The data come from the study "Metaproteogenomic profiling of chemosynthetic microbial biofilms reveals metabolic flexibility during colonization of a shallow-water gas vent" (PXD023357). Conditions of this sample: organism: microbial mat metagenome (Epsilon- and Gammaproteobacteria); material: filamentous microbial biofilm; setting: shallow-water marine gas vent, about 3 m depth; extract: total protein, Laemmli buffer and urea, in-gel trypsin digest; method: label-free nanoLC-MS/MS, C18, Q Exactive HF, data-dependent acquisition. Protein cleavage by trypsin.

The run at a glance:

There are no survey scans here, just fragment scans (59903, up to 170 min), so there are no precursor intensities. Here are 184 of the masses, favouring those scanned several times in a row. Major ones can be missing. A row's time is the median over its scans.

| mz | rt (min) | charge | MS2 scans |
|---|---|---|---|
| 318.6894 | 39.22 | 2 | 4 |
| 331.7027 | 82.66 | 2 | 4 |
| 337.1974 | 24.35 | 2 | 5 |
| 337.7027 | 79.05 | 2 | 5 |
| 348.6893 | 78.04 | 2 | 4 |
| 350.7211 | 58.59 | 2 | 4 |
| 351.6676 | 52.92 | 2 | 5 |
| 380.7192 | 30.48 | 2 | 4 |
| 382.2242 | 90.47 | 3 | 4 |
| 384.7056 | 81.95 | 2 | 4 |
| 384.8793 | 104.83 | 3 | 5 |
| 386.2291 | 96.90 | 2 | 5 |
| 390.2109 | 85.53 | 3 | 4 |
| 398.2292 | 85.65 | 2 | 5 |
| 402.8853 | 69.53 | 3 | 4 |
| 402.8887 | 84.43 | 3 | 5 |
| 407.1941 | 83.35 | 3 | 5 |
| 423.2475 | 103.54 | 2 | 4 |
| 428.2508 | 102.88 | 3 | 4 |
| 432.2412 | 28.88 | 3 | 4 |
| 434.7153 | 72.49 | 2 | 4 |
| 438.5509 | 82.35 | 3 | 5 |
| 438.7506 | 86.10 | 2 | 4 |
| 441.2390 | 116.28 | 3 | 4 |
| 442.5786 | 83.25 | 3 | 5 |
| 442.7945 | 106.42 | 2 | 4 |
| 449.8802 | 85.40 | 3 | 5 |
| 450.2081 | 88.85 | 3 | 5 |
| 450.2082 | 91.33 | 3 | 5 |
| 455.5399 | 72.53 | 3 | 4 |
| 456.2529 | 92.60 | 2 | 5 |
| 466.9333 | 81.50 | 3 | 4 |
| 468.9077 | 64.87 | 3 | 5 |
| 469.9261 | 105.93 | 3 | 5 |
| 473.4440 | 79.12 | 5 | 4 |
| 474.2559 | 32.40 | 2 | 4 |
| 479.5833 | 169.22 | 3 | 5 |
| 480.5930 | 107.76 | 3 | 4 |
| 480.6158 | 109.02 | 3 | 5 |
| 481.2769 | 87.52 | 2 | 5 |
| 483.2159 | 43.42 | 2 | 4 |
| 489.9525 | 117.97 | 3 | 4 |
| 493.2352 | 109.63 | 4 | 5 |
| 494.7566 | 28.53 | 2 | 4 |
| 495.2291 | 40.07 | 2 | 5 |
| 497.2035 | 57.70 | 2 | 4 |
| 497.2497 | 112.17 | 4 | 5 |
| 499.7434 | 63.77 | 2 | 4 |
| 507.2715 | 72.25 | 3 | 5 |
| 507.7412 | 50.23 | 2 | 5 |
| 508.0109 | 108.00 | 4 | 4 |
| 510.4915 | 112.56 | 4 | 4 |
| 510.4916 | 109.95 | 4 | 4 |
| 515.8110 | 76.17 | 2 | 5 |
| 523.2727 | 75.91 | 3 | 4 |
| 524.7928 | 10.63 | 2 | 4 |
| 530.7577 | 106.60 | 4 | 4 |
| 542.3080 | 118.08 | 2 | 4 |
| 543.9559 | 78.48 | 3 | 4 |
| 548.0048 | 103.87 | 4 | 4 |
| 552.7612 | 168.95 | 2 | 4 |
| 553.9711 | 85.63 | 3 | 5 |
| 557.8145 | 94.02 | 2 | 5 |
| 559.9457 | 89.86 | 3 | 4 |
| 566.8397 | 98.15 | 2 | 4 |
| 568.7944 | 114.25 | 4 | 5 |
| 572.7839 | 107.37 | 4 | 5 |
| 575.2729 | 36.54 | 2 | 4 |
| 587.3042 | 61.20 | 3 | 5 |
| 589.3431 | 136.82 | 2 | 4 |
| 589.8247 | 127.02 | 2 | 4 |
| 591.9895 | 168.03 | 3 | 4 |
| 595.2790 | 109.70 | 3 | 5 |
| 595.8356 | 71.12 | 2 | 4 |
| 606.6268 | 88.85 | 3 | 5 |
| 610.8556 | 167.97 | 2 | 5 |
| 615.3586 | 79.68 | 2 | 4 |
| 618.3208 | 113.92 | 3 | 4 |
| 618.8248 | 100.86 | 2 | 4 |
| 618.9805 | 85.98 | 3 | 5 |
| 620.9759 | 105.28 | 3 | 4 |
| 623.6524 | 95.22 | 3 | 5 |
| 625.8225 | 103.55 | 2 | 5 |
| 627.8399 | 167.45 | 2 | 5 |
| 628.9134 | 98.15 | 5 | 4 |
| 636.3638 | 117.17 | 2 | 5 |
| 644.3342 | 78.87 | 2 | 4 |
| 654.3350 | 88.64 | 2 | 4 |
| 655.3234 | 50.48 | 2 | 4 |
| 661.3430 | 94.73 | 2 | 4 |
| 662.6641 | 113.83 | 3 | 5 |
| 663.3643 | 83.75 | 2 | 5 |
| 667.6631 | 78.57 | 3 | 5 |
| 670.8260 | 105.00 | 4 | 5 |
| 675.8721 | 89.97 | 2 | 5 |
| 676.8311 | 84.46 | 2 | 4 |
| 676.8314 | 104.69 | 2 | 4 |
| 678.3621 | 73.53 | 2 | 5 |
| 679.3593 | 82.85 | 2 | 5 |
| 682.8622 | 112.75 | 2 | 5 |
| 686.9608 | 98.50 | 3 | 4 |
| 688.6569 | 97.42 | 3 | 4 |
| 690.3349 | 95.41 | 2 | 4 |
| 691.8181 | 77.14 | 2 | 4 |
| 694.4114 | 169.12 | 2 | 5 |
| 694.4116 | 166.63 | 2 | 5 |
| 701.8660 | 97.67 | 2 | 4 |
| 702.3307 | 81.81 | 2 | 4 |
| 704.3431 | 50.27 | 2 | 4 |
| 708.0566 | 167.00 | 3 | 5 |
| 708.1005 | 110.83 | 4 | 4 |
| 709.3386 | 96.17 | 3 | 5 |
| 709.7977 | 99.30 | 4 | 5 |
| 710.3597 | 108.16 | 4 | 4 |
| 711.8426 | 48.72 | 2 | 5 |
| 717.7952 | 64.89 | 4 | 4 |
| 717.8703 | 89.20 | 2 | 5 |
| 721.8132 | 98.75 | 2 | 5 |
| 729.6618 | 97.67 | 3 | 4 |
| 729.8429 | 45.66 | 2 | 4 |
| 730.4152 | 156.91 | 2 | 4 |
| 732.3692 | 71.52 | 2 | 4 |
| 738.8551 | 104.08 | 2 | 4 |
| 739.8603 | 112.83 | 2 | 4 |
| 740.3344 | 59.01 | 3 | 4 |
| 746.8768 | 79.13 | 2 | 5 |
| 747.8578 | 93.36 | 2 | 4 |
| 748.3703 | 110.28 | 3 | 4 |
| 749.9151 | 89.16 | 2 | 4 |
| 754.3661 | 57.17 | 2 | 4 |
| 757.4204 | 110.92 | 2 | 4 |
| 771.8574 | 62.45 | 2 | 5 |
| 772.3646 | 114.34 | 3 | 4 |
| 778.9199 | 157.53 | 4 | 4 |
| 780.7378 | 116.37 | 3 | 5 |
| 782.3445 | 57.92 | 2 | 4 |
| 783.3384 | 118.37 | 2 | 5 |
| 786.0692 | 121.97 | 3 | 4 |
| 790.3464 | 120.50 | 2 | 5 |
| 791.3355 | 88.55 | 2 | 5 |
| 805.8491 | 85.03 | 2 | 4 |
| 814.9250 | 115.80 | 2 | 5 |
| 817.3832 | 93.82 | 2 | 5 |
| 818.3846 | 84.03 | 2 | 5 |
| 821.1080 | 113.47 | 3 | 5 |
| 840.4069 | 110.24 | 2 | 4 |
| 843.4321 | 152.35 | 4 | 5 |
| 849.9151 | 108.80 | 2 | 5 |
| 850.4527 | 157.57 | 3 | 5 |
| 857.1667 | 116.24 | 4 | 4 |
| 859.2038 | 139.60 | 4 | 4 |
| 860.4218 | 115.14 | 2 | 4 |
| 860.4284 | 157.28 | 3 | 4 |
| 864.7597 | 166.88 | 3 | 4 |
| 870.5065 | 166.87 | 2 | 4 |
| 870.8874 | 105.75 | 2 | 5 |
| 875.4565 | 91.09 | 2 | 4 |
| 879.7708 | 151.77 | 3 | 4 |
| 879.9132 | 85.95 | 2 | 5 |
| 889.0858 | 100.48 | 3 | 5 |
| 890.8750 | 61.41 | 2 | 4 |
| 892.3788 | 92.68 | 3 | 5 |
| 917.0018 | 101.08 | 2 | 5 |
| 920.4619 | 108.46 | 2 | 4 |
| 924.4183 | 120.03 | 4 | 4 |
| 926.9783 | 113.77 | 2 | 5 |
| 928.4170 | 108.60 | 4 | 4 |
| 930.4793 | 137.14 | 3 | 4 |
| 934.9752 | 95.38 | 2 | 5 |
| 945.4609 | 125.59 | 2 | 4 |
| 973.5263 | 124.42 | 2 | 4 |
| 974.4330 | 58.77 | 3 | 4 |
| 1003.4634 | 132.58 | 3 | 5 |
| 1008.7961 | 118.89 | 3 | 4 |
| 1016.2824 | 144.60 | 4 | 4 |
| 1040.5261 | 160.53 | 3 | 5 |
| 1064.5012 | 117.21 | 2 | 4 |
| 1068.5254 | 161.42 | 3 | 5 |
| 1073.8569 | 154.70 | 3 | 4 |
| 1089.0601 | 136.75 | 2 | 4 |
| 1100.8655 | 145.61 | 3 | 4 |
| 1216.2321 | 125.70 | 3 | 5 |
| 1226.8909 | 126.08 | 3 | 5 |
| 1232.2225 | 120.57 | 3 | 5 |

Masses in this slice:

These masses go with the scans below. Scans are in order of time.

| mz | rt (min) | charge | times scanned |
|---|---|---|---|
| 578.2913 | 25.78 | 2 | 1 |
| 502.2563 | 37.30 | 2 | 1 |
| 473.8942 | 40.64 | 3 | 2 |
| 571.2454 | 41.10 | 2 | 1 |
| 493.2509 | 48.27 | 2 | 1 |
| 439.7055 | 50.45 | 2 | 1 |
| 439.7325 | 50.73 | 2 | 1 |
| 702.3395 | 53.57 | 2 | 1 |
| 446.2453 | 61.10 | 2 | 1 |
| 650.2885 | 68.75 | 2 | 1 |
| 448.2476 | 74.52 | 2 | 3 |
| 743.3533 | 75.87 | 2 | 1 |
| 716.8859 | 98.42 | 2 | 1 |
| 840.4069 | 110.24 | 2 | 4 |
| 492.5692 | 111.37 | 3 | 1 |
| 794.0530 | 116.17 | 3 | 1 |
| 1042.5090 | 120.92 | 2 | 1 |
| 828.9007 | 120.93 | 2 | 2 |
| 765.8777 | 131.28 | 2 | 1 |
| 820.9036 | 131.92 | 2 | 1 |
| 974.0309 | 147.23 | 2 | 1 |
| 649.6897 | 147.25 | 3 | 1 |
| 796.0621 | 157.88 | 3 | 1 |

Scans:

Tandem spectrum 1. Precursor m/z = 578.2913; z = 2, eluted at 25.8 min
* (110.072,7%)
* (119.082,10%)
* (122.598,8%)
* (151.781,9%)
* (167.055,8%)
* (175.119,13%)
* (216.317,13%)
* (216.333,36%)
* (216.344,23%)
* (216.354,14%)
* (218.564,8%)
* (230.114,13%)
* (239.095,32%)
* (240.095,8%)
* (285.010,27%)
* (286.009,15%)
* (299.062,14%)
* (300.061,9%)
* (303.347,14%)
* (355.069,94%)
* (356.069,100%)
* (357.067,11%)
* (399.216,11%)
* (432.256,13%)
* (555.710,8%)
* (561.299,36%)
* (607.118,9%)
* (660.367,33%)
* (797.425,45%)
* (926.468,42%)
Top candidate: TQEHVEGTVR
Certainty: 99%
Other contenders: n/a
Annotated peaks:
110.072: immonium H
175.119: y1
230.114: b2
399.216: y7^2
432.256: y4
561.299: y5
660.367: y6
797.425: y7
926.468: y8

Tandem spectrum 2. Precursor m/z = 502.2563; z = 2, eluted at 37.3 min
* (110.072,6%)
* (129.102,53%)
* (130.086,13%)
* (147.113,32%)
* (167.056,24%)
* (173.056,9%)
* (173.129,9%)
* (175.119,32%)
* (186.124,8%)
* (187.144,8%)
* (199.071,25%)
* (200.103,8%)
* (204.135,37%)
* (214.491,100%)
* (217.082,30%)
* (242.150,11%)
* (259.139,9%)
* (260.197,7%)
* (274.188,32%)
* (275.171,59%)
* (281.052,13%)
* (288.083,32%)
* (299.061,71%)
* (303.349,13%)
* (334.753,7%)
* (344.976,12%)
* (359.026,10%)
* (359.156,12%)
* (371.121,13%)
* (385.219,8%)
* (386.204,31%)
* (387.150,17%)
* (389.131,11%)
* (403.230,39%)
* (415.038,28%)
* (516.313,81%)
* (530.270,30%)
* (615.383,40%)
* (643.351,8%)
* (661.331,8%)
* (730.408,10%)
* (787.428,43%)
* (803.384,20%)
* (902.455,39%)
Top candidate: TN[Deamidated]GDVIQAGK
Certainty: 99%
Other contenders: n/a
Annotated peaks:
129.102: y1-18
130.086: y1-17
147.113: y1
173.056: int. N[Deamidated]G
186.124: y2-18
199.071: b2-18
200.103: int. QA
204.135: y2
217.082: b2
242.150: int. IQ
275.171: y3
288.083: int. N[Deamidated]GD
371.121: b4-18
385.219: y4-18
386.204: y4-17
387.150: int. N[Deamidated]GDV
389.131: b4
403.230: y4
516.313: y5
615.383: y6
730.408: y7
787.428: y8
902.455: y9

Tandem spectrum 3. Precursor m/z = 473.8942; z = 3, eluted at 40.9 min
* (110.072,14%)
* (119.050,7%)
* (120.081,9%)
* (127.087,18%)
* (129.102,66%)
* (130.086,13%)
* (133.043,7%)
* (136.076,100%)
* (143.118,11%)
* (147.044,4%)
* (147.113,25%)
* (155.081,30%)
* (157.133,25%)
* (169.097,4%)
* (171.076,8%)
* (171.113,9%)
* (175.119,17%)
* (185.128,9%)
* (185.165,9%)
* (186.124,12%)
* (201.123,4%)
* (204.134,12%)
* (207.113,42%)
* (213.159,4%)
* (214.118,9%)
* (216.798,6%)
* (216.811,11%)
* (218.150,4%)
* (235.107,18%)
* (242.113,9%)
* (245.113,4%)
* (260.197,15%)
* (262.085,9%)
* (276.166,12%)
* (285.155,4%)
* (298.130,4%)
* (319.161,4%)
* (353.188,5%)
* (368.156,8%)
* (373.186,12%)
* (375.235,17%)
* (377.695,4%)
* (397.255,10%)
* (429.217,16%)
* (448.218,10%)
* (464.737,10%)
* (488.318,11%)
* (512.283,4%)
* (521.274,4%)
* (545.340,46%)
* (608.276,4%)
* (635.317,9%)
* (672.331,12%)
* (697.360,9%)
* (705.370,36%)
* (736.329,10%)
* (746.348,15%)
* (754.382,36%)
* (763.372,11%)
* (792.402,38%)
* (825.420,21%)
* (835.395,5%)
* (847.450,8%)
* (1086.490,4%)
Top candidate: YAVNM[Oxidation]AGGQDHLK
Certainty: 99%
Other contenders: n/a
Annotated peaks:
110.072: immonium H
129.102: y1-18
130.086: y1-17
136.076: immonium Y
147.113: y1
207.113: a2
235.107: b2
260.197: y2
285.155: int. AVN
377.695: y7^2
397.255: y3
448.218: b4
512.283: y4
697.360: y6
754.382: y7
825.420: y8
1086.490: y10

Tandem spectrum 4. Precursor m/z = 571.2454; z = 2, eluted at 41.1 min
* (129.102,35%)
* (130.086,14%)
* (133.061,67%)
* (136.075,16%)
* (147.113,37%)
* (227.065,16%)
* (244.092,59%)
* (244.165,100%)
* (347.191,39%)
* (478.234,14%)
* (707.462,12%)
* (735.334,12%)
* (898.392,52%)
Top candidate: DQYEQMAEK
Certainty: 95%
Other contenders: n/a
Annotated peaks:
129.102: y1-18
130.086: y1-17
136.075: immonium Y
147.113: y1
227.065: b2-17
244.092: b2
347.191: y3
478.234: y4
735.334: y6
898.392: y7

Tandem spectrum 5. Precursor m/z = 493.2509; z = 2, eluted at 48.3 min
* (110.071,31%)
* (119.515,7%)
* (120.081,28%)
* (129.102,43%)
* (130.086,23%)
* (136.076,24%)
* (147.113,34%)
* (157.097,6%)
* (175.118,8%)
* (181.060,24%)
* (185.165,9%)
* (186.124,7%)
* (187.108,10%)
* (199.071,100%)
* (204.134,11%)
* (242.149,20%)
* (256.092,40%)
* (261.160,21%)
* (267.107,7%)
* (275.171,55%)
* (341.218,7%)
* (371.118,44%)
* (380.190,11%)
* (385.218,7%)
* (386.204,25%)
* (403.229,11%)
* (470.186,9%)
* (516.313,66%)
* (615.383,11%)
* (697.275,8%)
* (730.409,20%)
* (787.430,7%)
Against scan 2, this peptide measures about 18.01 Da lighter. Shared peaks include scan 2's y1, y2, y3, y4, y5, y6, y7 and y8. Moved by the same mass: that scan's b2 to 199.071, b4 to 371.118.
Top candidate: TN[Ammonia-loss]GDVIQAGK
Certainty: 75%
Other contenders: n/a
Annotated peaks:
129.102: y1-18
130.086: y1-17
147.113: y1
181.060: b2-18
186.124: y2-18
187.108: y2-17
199.071: b2
204.134: y2
242.149: int. IQ
256.092: b3
275.171: y3
341.218: int. VIQ
371.118: b4
385.218: y4-18
386.204: y4-17
403.229: y4
470.186: b5
516.313: y5
615.383: y6
730.409: y7
787.430: y8

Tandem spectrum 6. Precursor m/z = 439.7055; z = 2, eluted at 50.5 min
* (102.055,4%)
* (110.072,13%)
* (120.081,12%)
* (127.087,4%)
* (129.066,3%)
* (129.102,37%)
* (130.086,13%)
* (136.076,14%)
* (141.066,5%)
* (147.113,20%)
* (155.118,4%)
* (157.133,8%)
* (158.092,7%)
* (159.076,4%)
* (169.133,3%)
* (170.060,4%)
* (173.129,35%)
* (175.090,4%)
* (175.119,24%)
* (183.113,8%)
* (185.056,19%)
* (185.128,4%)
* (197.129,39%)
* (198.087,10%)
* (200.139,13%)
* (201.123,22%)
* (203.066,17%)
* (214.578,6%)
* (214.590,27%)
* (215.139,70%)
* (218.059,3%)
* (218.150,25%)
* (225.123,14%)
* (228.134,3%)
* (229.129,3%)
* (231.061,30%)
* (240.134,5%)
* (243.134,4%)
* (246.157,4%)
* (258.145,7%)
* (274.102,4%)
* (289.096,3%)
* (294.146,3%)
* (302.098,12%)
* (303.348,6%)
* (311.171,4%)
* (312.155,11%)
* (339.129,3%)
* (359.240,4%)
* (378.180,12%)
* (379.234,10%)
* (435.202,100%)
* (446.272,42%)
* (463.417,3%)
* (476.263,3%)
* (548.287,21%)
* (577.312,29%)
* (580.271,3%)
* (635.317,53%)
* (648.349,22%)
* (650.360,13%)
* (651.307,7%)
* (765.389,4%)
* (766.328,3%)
Top candidate: DDAMSLAR
Certainty: 95%
Other contenders: n/a
Annotated peaks:
158.092: y1-17
175.119: y1
203.066: a2
229.129: y2-17
231.061: b2
246.157: y2
274.102: a3
302.098: b3
359.240: y3
446.272: y4
577.312: y5
648.349: y6

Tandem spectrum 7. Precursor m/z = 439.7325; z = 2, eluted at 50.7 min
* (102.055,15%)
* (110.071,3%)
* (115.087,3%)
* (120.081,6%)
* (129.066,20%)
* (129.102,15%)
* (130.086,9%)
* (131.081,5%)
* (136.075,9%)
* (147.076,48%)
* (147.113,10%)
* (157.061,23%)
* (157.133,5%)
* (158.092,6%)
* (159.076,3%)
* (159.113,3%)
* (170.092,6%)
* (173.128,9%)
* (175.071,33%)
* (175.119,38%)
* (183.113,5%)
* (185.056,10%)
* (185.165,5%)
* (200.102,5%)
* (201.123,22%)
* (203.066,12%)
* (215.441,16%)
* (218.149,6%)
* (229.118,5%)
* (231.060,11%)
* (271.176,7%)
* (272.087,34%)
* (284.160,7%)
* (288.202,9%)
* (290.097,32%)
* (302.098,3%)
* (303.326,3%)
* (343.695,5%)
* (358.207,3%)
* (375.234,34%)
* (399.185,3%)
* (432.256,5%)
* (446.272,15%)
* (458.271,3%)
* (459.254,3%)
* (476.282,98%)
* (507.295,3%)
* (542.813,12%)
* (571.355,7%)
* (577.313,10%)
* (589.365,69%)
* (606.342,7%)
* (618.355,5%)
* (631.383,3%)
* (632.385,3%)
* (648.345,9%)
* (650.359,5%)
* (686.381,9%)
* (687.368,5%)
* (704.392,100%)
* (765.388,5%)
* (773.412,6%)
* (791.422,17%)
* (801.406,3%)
Top candidate: SSDLTSLR
Certainty: 99%
Other contenders: n/a
Annotated peaks:
147.076: a2
157.061: b2-18
158.092: y1-17
173.128: int. SL-28
175.071: b2
175.119: y1
183.113: int. SL-18
185.056: int. SD-18
201.123: int. SL
203.066: int. SD
229.118: int. DL
271.176: y2-17
272.087: b3-18
288.202: y2
290.097: b3
343.695: y6-18^2
358.207: y3-17
375.234: y3
458.271: y4-18
459.254: y4-17
476.282: y4
571.355: y5-18
589.365: y5
686.381: y6-18
687.368: y6-17
704.392: y6
773.412: y7-18
791.422: y7

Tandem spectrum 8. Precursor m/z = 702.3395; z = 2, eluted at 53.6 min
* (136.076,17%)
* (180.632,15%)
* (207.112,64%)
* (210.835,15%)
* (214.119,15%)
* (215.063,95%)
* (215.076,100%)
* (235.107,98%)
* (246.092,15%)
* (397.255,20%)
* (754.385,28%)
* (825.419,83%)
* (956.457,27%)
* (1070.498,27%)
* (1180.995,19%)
Compared with scan 3, this peptide measures about 16.00 Da lighter. Shared peaks include scan 3's b2, y3, y7 and y8. Shifted by that mass: scan 3's y10 to 1070.498.
Top candidate: YAVNMAGGQDHLK
Certainty: 99%
Other contenders: n/a
Annotated peaks:
136.076: immonium Y
207.112: a2
214.119: int. VN
235.107: b2
246.092: int. NM
397.255: y3
754.385: y7
825.419: y8
956.457: y9
1070.498: y10

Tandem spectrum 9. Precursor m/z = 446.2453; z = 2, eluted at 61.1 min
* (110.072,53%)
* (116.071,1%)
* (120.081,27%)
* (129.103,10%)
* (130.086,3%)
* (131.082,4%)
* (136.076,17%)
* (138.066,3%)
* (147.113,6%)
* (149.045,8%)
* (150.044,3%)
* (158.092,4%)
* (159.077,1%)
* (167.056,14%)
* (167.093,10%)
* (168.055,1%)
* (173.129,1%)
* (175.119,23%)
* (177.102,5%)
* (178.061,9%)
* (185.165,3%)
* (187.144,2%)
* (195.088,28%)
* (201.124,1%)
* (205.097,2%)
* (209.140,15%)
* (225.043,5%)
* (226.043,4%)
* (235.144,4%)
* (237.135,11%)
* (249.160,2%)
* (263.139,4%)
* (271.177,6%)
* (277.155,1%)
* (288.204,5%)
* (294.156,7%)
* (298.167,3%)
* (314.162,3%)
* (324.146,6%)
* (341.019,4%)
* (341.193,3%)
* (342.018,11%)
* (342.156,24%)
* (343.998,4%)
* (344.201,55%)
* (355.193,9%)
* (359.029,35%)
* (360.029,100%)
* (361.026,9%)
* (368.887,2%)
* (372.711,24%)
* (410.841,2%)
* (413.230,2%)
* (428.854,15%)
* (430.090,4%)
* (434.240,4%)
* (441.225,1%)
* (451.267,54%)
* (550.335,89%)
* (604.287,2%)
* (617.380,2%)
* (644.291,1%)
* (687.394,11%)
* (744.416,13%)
Top candidate: FGHVYLR
Certainty: 99%
Other contenders: n/a
Annotated peaks:
110.072: immonium H
120.081: immonium F
136.076: immonium Y
158.092: y1-17
167.093: int. GH-28
175.119: y1
177.102: a2
195.088: int. GH
205.097: b2
209.140: int. HV-28
235.144: int. VY-28
237.135: int. HV
249.160: int. YL-28
263.139: int. VY
271.177: y2-17
277.155: int. YL
288.204: y2
294.156: int. GHV
314.162: a3
324.146: b3-18
342.156: b3
344.201: y5^2
372.711: y6^2
413.230: a4
434.240: y3-17
441.225: b4
451.267: y3
550.335: y4
604.287: b5
687.394: y5
744.416: y6

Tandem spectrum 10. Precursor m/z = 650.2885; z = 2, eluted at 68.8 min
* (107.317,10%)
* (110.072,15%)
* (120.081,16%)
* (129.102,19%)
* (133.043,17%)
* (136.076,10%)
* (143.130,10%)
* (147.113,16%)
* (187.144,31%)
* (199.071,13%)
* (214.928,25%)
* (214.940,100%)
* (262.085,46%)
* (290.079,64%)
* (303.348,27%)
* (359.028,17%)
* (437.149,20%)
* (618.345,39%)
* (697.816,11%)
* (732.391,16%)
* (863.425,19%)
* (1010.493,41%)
Top candidate: C[Carbamidomethyl]EFMNPTSSVK
Certainty: 95%
Other contenders: n/a
Annotated peaks:
120.081: immonium F
129.102: y1-18
133.043: a1
147.113: y1
262.085: a2
290.079: b2
437.149: b3
618.345: y6
732.391: y7
863.425: y8
1010.493: y9

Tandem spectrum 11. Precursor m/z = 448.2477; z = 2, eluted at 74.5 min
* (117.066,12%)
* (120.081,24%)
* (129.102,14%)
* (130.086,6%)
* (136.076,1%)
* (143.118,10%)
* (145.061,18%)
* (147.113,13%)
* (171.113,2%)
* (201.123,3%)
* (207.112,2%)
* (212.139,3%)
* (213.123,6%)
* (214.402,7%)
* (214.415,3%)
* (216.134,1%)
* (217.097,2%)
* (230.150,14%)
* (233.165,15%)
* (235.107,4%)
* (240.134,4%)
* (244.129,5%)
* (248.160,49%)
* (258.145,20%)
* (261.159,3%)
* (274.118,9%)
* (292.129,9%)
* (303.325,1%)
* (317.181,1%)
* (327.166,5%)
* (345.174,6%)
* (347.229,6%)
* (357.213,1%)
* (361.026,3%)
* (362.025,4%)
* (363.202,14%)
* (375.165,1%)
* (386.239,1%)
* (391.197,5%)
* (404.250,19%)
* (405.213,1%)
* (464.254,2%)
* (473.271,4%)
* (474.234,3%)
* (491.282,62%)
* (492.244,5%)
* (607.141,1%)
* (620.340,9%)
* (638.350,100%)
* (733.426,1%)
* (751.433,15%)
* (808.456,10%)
Top candidate: SGLFSGVTK
Certainty: 99%
Other contenders: n/a
Annotated peaks:
117.066: a2
120.081: immonium F
129.102: y1-18
130.086: y1-17
143.118: int. GL-28
145.061: b2
147.113: y1
171.113: int. GL
201.123: int. VT
207.112: int. FS-28
217.097: int. FS-18
230.150: a3
233.165: int. LF-28
235.107: int. FS
240.134: b3-18
244.129: int. SGV
248.160: y2
258.145: b3
261.159: int. LF
274.118: int. FSG-18
292.129: int. FSG
345.174: int. SGVT
347.229: y3
386.239: y4-18
391.197: int. FSGV
404.250: y4
405.213: b4
473.271: y5-18
474.234: b5-18
491.282: y5
492.244: b5
620.340: y6-18
638.350: y6
733.426: y7-18
751.433: y7
808.456: y8

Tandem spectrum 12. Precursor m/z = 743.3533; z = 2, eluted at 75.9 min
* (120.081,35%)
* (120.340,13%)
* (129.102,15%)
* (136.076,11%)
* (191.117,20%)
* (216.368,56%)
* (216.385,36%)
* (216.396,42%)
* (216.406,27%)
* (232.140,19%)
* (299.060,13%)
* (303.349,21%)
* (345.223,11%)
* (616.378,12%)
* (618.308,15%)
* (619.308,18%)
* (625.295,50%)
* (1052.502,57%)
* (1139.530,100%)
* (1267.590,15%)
Top candidate: FAQSGSEM[Dioxidation]SALLGR
Certainty: 40%
Other contenders: n/a
Annotated peaks:
120.081: immonium F
191.117: a2
232.140: y2
345.223: y3
616.378: y6
625.295: y12-18^2
1052.502: y10
1139.530: y11
1267.590: y12

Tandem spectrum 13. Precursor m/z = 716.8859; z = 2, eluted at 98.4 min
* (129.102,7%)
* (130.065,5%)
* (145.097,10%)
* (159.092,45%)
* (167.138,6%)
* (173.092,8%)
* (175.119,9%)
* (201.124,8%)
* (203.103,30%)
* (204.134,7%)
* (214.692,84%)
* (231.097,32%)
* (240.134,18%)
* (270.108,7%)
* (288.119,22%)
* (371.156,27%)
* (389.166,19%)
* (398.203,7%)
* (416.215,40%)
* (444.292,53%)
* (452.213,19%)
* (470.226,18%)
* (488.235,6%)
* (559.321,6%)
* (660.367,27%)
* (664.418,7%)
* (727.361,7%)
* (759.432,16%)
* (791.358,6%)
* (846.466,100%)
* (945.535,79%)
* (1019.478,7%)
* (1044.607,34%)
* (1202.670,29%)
Top candidate: TEGTVVSVTDGIVR
Certainty: 99%
Other contenders: n/a
Annotated peaks:
175.119: y1
201.124: int. TV
203.103: a2
231.097: b2
270.108: b3-18
288.119: b3
371.156: b4-18
389.166: b4
444.292: y4
470.226: b5-18
488.235: b5
559.321: y5
660.367: y6
759.432: y7
846.466: y8
945.535: y9
1044.607: y10
1202.670: y12

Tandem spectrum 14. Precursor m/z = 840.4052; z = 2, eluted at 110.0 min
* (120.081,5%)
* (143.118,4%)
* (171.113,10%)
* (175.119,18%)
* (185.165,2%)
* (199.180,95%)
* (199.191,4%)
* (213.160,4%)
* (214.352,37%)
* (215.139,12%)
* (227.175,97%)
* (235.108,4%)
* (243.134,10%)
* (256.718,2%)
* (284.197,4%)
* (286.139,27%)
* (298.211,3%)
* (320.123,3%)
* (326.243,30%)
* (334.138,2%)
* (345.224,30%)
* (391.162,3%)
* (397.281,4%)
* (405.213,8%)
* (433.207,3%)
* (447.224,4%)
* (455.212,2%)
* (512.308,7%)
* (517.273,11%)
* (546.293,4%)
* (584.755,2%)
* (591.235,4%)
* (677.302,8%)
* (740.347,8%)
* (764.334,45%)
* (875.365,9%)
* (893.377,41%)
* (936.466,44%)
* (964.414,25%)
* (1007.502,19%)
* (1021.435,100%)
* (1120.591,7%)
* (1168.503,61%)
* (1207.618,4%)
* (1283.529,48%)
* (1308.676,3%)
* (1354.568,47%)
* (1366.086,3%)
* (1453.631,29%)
Top candidate: LIVADFGAESC[Carbamidomethyl]GDAVR
Certainty: 99%
Other contenders: n/a
Annotated peaks:
120.081: immonium F
143.118: int. VA-28
171.113: int. VA
175.119: y1
185.165: int. IV-28
199.180: a2
213.160: int. IV
227.175: b2
284.197: int. IVA
286.139: int. VAD
320.123: int. DFG
326.243: b3
334.138: int. ADF
345.224: y3
391.162: int. ADFG
397.281: b4
433.207: int. VADF
512.308: b5
517.273: y5
584.755: y11^2
677.302: y6
764.334: y7
875.365: y8-18
893.377: y8
964.414: y9
1021.435: y10
1168.503: y11
1283.529: y12
1354.568: y13
1453.631: y14

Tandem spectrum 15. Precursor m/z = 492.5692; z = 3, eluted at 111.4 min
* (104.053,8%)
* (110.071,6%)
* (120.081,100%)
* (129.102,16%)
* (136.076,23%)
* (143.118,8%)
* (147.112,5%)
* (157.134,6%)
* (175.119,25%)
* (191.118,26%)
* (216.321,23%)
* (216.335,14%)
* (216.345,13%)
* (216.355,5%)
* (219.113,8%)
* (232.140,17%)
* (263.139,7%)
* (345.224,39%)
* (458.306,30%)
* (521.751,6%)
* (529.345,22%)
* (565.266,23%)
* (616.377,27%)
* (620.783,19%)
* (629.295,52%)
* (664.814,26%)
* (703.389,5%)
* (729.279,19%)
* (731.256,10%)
Top candidate: FAQSGSEMSALLGR and a sodium ion in place of a proton (+21.982 Da), position not fixed by the fragments
Certainty: 90%
Other contenders: n/a
Annotated peaks:
104.053: immonium M
120.081: immonium F
175.119: y1
191.118: a2
219.113: b2
232.140: y2
345.224: y3
458.306: y4
521.751: y10^2
529.345: y5
565.266: y11^2
616.377: y6
620.783: y12-17^2
629.295: y12^2
664.814: y13^2
729.279: b7

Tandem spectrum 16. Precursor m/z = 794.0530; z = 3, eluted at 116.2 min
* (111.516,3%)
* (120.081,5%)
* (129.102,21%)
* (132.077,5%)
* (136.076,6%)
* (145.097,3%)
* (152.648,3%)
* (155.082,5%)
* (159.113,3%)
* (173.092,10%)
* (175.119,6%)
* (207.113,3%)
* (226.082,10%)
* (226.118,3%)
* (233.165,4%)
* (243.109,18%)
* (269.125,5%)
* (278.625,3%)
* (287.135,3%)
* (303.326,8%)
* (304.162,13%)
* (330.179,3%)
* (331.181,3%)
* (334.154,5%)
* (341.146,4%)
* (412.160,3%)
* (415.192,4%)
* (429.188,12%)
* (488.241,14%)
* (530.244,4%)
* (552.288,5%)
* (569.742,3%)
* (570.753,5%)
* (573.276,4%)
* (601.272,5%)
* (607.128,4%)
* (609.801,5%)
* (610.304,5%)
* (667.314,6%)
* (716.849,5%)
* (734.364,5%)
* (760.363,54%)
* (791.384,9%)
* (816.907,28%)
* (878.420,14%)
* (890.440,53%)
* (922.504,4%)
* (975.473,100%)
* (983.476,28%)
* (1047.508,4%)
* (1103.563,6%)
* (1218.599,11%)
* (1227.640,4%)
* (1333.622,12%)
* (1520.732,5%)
Top candidate: ATNQWFISVDDKPSGSEETLR
Certainty: 99%
Other contenders: n/a
Annotated peaks:
120.081: immonium F
145.097: a2
155.082: b2-18
173.092: b2
175.119: y1
243.109: int. NQ
269.125: b3-18
287.135: b3
334.154: int. WF
415.192: b4
429.188: int. NQW
488.241: y9^2
552.288: y10^2
573.276: a5
601.272: b5
609.801: y11^2
610.304: y11^2 iso1
667.314: y12^2
716.849: y13^2
734.364: y6
760.363: y14^2
791.384: y7
816.907: y15^2
878.420: y8
890.440: y16^2
975.473: y9
983.476: y17^2
1103.563: y10
1218.599: y11
1333.622: y12

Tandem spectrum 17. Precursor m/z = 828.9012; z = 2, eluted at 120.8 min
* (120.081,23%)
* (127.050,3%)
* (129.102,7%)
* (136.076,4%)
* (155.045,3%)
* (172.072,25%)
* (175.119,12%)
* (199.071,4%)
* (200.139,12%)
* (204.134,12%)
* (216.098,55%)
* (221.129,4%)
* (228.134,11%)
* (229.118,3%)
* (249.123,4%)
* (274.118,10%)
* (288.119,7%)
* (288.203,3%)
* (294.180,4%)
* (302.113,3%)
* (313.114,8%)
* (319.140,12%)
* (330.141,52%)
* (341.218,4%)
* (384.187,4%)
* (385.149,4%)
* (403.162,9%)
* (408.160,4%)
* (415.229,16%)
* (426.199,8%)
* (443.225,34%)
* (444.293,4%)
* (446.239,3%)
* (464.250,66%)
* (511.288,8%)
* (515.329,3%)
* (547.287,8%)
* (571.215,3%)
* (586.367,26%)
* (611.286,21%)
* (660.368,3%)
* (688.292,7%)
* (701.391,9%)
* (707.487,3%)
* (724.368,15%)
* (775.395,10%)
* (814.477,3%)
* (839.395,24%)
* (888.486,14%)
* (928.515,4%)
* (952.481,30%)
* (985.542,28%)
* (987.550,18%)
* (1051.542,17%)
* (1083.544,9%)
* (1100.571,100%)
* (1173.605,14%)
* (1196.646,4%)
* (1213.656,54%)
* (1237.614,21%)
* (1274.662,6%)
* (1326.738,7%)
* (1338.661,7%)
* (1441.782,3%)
Top candidate: GNFTGEVIDIM[Oxidation]PYGK
Certainty: 99%
Other contenders: n/a
Annotated peaks:
120.081: immonium F
129.102: y1-18
136.076: immonium Y
155.045: b2-17
172.072: b2
204.134: y2
288.119: int. TGE
302.113: b3-17
319.140: b3
403.162: b4-17
408.160: int. M[Oxidation]PY
446.239: y4-18
464.250: y4
547.287: y5-64
611.286: y5
660.368: y6-64
688.292: b7-17
724.368: y6
775.395: y7-64
839.395: y7
888.486: y8-64
952.481: y8
987.550: y9-64
1051.542: y9
1237.614: y11
1274.662: y12-64
1338.661: y12

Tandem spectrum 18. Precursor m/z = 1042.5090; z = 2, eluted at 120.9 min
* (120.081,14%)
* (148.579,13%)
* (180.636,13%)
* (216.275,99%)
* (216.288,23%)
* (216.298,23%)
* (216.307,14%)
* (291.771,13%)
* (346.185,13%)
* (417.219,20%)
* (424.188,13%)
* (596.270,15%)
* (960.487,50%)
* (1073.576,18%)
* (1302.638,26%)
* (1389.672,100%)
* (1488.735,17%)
Top candidate: TAFEFVSDNIGSQSAIAGGGR
Certainty: 90%
Other contenders: n/a
Annotated peaks:
120.081: immonium F
346.185: y4
417.219: y5
424.188: int. FEF
596.270: b5
960.487: y11
1073.576: y12
1302.638: y14
1389.672: y15
1488.735: y16

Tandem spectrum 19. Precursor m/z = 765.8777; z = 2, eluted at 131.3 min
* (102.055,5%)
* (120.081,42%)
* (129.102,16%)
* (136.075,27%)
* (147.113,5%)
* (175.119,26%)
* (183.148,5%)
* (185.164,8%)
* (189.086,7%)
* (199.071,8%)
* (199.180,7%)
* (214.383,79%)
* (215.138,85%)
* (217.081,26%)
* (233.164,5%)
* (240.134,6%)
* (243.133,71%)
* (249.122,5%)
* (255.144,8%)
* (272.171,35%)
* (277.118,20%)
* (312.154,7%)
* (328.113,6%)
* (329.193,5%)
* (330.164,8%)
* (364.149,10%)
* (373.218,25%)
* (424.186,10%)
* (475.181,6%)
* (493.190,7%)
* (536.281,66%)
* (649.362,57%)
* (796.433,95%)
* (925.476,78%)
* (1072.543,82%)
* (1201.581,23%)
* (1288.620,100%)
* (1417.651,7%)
Top candidate: LESEFEFIYTPR
Certainty: 99%
Other contenders: n/a
Annotated peaks:
102.055: immonium E
120.081: immonium F
136.075: immonium Y
175.119: y1
189.086: int. ES-28
199.071: int. ES-18
215.138: a2
217.081: int. ES
243.133: b2
249.122: int. EF-28
255.144: y2-17
272.171: y2
277.118: int. EF
312.154: b3-18
330.164: b3
364.149: int. SEF
373.218: y3
424.186: int. FEF
493.190: int. ESEF
536.281: y4
649.362: y5
796.433: y6
925.476: y7
1072.543: y8
1201.581: y9
1288.620: y10
1417.651: y11

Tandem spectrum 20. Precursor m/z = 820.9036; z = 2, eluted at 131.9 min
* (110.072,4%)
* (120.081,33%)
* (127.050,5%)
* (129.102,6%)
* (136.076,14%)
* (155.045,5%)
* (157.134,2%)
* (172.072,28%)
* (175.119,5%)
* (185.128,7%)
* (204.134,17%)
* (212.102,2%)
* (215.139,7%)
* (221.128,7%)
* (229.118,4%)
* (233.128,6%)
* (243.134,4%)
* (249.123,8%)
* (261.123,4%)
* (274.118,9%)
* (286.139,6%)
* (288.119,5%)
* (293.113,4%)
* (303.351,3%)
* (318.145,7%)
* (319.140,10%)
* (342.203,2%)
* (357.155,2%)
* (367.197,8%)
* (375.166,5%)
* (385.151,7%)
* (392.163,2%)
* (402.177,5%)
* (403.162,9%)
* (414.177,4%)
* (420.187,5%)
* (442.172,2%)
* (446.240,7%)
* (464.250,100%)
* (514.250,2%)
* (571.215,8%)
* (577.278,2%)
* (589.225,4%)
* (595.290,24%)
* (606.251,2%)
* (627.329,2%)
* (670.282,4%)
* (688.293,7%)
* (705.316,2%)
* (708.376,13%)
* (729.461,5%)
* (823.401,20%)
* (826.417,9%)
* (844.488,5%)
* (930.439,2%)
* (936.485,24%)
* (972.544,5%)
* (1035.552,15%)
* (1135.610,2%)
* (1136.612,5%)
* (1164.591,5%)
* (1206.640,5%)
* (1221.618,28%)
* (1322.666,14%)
Relative to scan 17, this peptide measures about 16.00 Da lighter. Shared peaks include scan 17's b2, b3, y2 and y4. Moved by the same mass: scan 17's y5 to 595.290, y6 to 708.376, y7 to 823.401, y8 to 936.485, y9 to 1035.552.
Top candidate: GNFTGEVIDIMPYGK
Certainty: 99%
Other contenders: n/a
Annotated peaks:
120.081: immonium F
129.102: y1-18
136.076: immonium Y
155.045: b2-17
172.072: b2
204.134: y2
221.128: int. FT-28
229.118: int. EV
233.128: int. PY-28
249.123: int. FT
261.123: int. PY
286.139: int. GEV
288.119: int. TGE
318.145: int. PYG
319.140: b3
342.203: int. EVI
367.197: y3
392.163: int. MPY
402.177: b4-18
403.162: b4-17
420.187: b4
446.240: y4-18
464.250: y4
589.225: b6-17
595.290: y5
606.251: b6
688.293: b7-17
705.316: b7
708.376: y6
823.401: y7
936.485: y8
1035.552: y9
1164.591: y10
1221.618: y11
1322.666: y12

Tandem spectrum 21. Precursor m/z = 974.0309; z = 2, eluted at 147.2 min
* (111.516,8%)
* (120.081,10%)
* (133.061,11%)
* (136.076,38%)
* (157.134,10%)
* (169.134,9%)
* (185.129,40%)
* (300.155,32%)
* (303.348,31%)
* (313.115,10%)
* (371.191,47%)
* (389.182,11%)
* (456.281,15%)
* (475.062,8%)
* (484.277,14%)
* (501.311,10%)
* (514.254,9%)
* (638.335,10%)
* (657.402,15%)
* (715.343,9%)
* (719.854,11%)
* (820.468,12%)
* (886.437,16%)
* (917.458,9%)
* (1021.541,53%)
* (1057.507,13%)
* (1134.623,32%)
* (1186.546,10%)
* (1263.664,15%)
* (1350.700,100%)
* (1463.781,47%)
Top candidate: AIEGIISELSNYGVVNIR
Certainty: 99%
Other contenders: n/a
Annotated peaks:
136.076: immonium Y
157.134: a2
185.129: b2
300.155: int. IEG
371.191: b4
456.281: a5
484.277: b5
501.311: y4
657.402: y6
820.468: y7
1021.541: y9
1134.623: y10
1263.664: y11
1350.700: y12
1463.781: y13

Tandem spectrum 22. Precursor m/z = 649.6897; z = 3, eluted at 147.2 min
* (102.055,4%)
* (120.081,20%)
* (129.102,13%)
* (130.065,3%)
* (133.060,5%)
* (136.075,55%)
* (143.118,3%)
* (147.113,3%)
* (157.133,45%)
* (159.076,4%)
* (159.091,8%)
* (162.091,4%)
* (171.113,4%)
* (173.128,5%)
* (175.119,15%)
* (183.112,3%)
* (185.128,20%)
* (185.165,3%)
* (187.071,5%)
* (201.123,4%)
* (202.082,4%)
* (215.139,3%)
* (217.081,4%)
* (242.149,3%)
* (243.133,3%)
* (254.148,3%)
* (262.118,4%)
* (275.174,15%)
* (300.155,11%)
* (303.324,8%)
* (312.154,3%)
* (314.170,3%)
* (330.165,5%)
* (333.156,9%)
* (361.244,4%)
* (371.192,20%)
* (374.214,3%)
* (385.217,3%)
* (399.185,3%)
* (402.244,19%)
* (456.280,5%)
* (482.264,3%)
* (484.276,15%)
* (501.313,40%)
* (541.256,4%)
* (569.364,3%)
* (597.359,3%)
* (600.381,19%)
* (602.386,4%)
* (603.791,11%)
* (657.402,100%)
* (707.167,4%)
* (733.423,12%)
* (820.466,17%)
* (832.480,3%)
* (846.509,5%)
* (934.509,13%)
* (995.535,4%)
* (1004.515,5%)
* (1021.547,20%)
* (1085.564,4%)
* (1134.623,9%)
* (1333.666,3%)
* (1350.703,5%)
Same neutral mass as scan 21, at another charge and at about the same time. The peaks in common include that scan's b4, b5, y4, y6, y7, y9, y10 and y12.
Top candidate: AIEGIISELSNYGVVNIR
Certainty: 99%
Other contenders: n/a
Annotated peaks:
102.055: immonium E
136.075: immonium Y
143.118: int. GI-28
157.133: a2
159.076: int. EG-28
171.113: int. GI
173.128: int. IS-28
175.119: y1
183.112: int. IS-18
185.128: b2
187.071: int. EG
201.123: int. IS
202.082: int. SN
215.139: int. IE-28
217.081: int. SE
243.133: int. IE
300.155: int. IEG
312.154: int. ISE-18
314.170: b3
330.165: int. ISE
371.192: b4
385.217: y3-17
402.244: y3
456.280: a5
484.276: b5
501.313: y4
569.364: a6
597.359: b6
600.381: y5
657.402: y6
820.466: y7
934.509: y8
995.535: b10-18
1004.515: y9-17
1021.547: y9
1134.623: y10
1333.666: y12-17
1350.703: y12

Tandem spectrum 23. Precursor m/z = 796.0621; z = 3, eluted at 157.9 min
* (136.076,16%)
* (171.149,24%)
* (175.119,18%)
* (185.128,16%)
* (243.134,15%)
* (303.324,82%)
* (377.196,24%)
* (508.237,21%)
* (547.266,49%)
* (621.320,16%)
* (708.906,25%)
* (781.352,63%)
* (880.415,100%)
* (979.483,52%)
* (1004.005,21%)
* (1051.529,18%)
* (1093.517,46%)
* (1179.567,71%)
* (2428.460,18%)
Top candidate: GQLGHC[Carbamidomethyl]LGAAGAIEAVVC[Carbamidomethyl]LMAMR at M+1
Certainty: 90%
Other contenders: n/a
Annotated peaks:
175.119: y1
185.128: int. AI
243.134: int. IE
377.196: y3
508.237: y4
547.266: b12^2
621.320: y5
781.352: y6
880.415: y7
979.483: y8
1093.517: b12
1179.567: y10

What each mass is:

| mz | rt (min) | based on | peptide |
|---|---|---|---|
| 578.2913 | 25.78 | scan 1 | TQEHVEGTVR |
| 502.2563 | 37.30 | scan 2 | TN[Deamidated]GDVIQAGK |
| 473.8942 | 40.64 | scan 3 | YAVNM[Oxidation]AGGQDHLK |
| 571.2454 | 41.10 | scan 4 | DQYEQMAEK |
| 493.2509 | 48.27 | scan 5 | TN[Ammonia-loss]GDVIQAGK (uncertain) |
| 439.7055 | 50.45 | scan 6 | DDAMSLAR |
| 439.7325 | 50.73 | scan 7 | SSDLTSLR |
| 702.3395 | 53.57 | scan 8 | YAVNMAGGQDHLK |
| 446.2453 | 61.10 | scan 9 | FGHVYLR |
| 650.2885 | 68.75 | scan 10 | C[Carbamidomethyl]EFMNPTSSVK |
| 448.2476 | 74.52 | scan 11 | SGLFSGVTK |
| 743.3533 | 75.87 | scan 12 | FAQSGSEM[Dioxidation]SALLGR (only a guess) |
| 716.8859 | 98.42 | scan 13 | TEGTVVSVTDGIVR |
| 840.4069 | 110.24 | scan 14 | LIVADFGAESC[Carbamidomethyl]GDAVR |
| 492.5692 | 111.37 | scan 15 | FAQSGSEMSALLGR with a sodium ion in place of a proton (+21.982 Da) (unlocalised) |
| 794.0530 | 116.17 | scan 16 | ATNQWFISVDDKPSGSEETLR |
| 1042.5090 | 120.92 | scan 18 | TAFEFVSDNIGSQSAIAGGGR |
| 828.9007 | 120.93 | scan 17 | GNFTGEVIDIM[Oxidation]PYGK |
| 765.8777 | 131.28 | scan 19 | LESEFEFIYTPR |
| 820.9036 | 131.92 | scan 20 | GNFTGEVIDIMPYGK |
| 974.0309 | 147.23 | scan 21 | AIEGIISELSNYGVVNIR |
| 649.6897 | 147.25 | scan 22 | AIEGIISELSNYGVVNIR |
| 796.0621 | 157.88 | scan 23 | GQLGHC[Carbamidomethyl]LGAAGAIEAVVC[Carbamidomethyl]LMAMR at M+1 |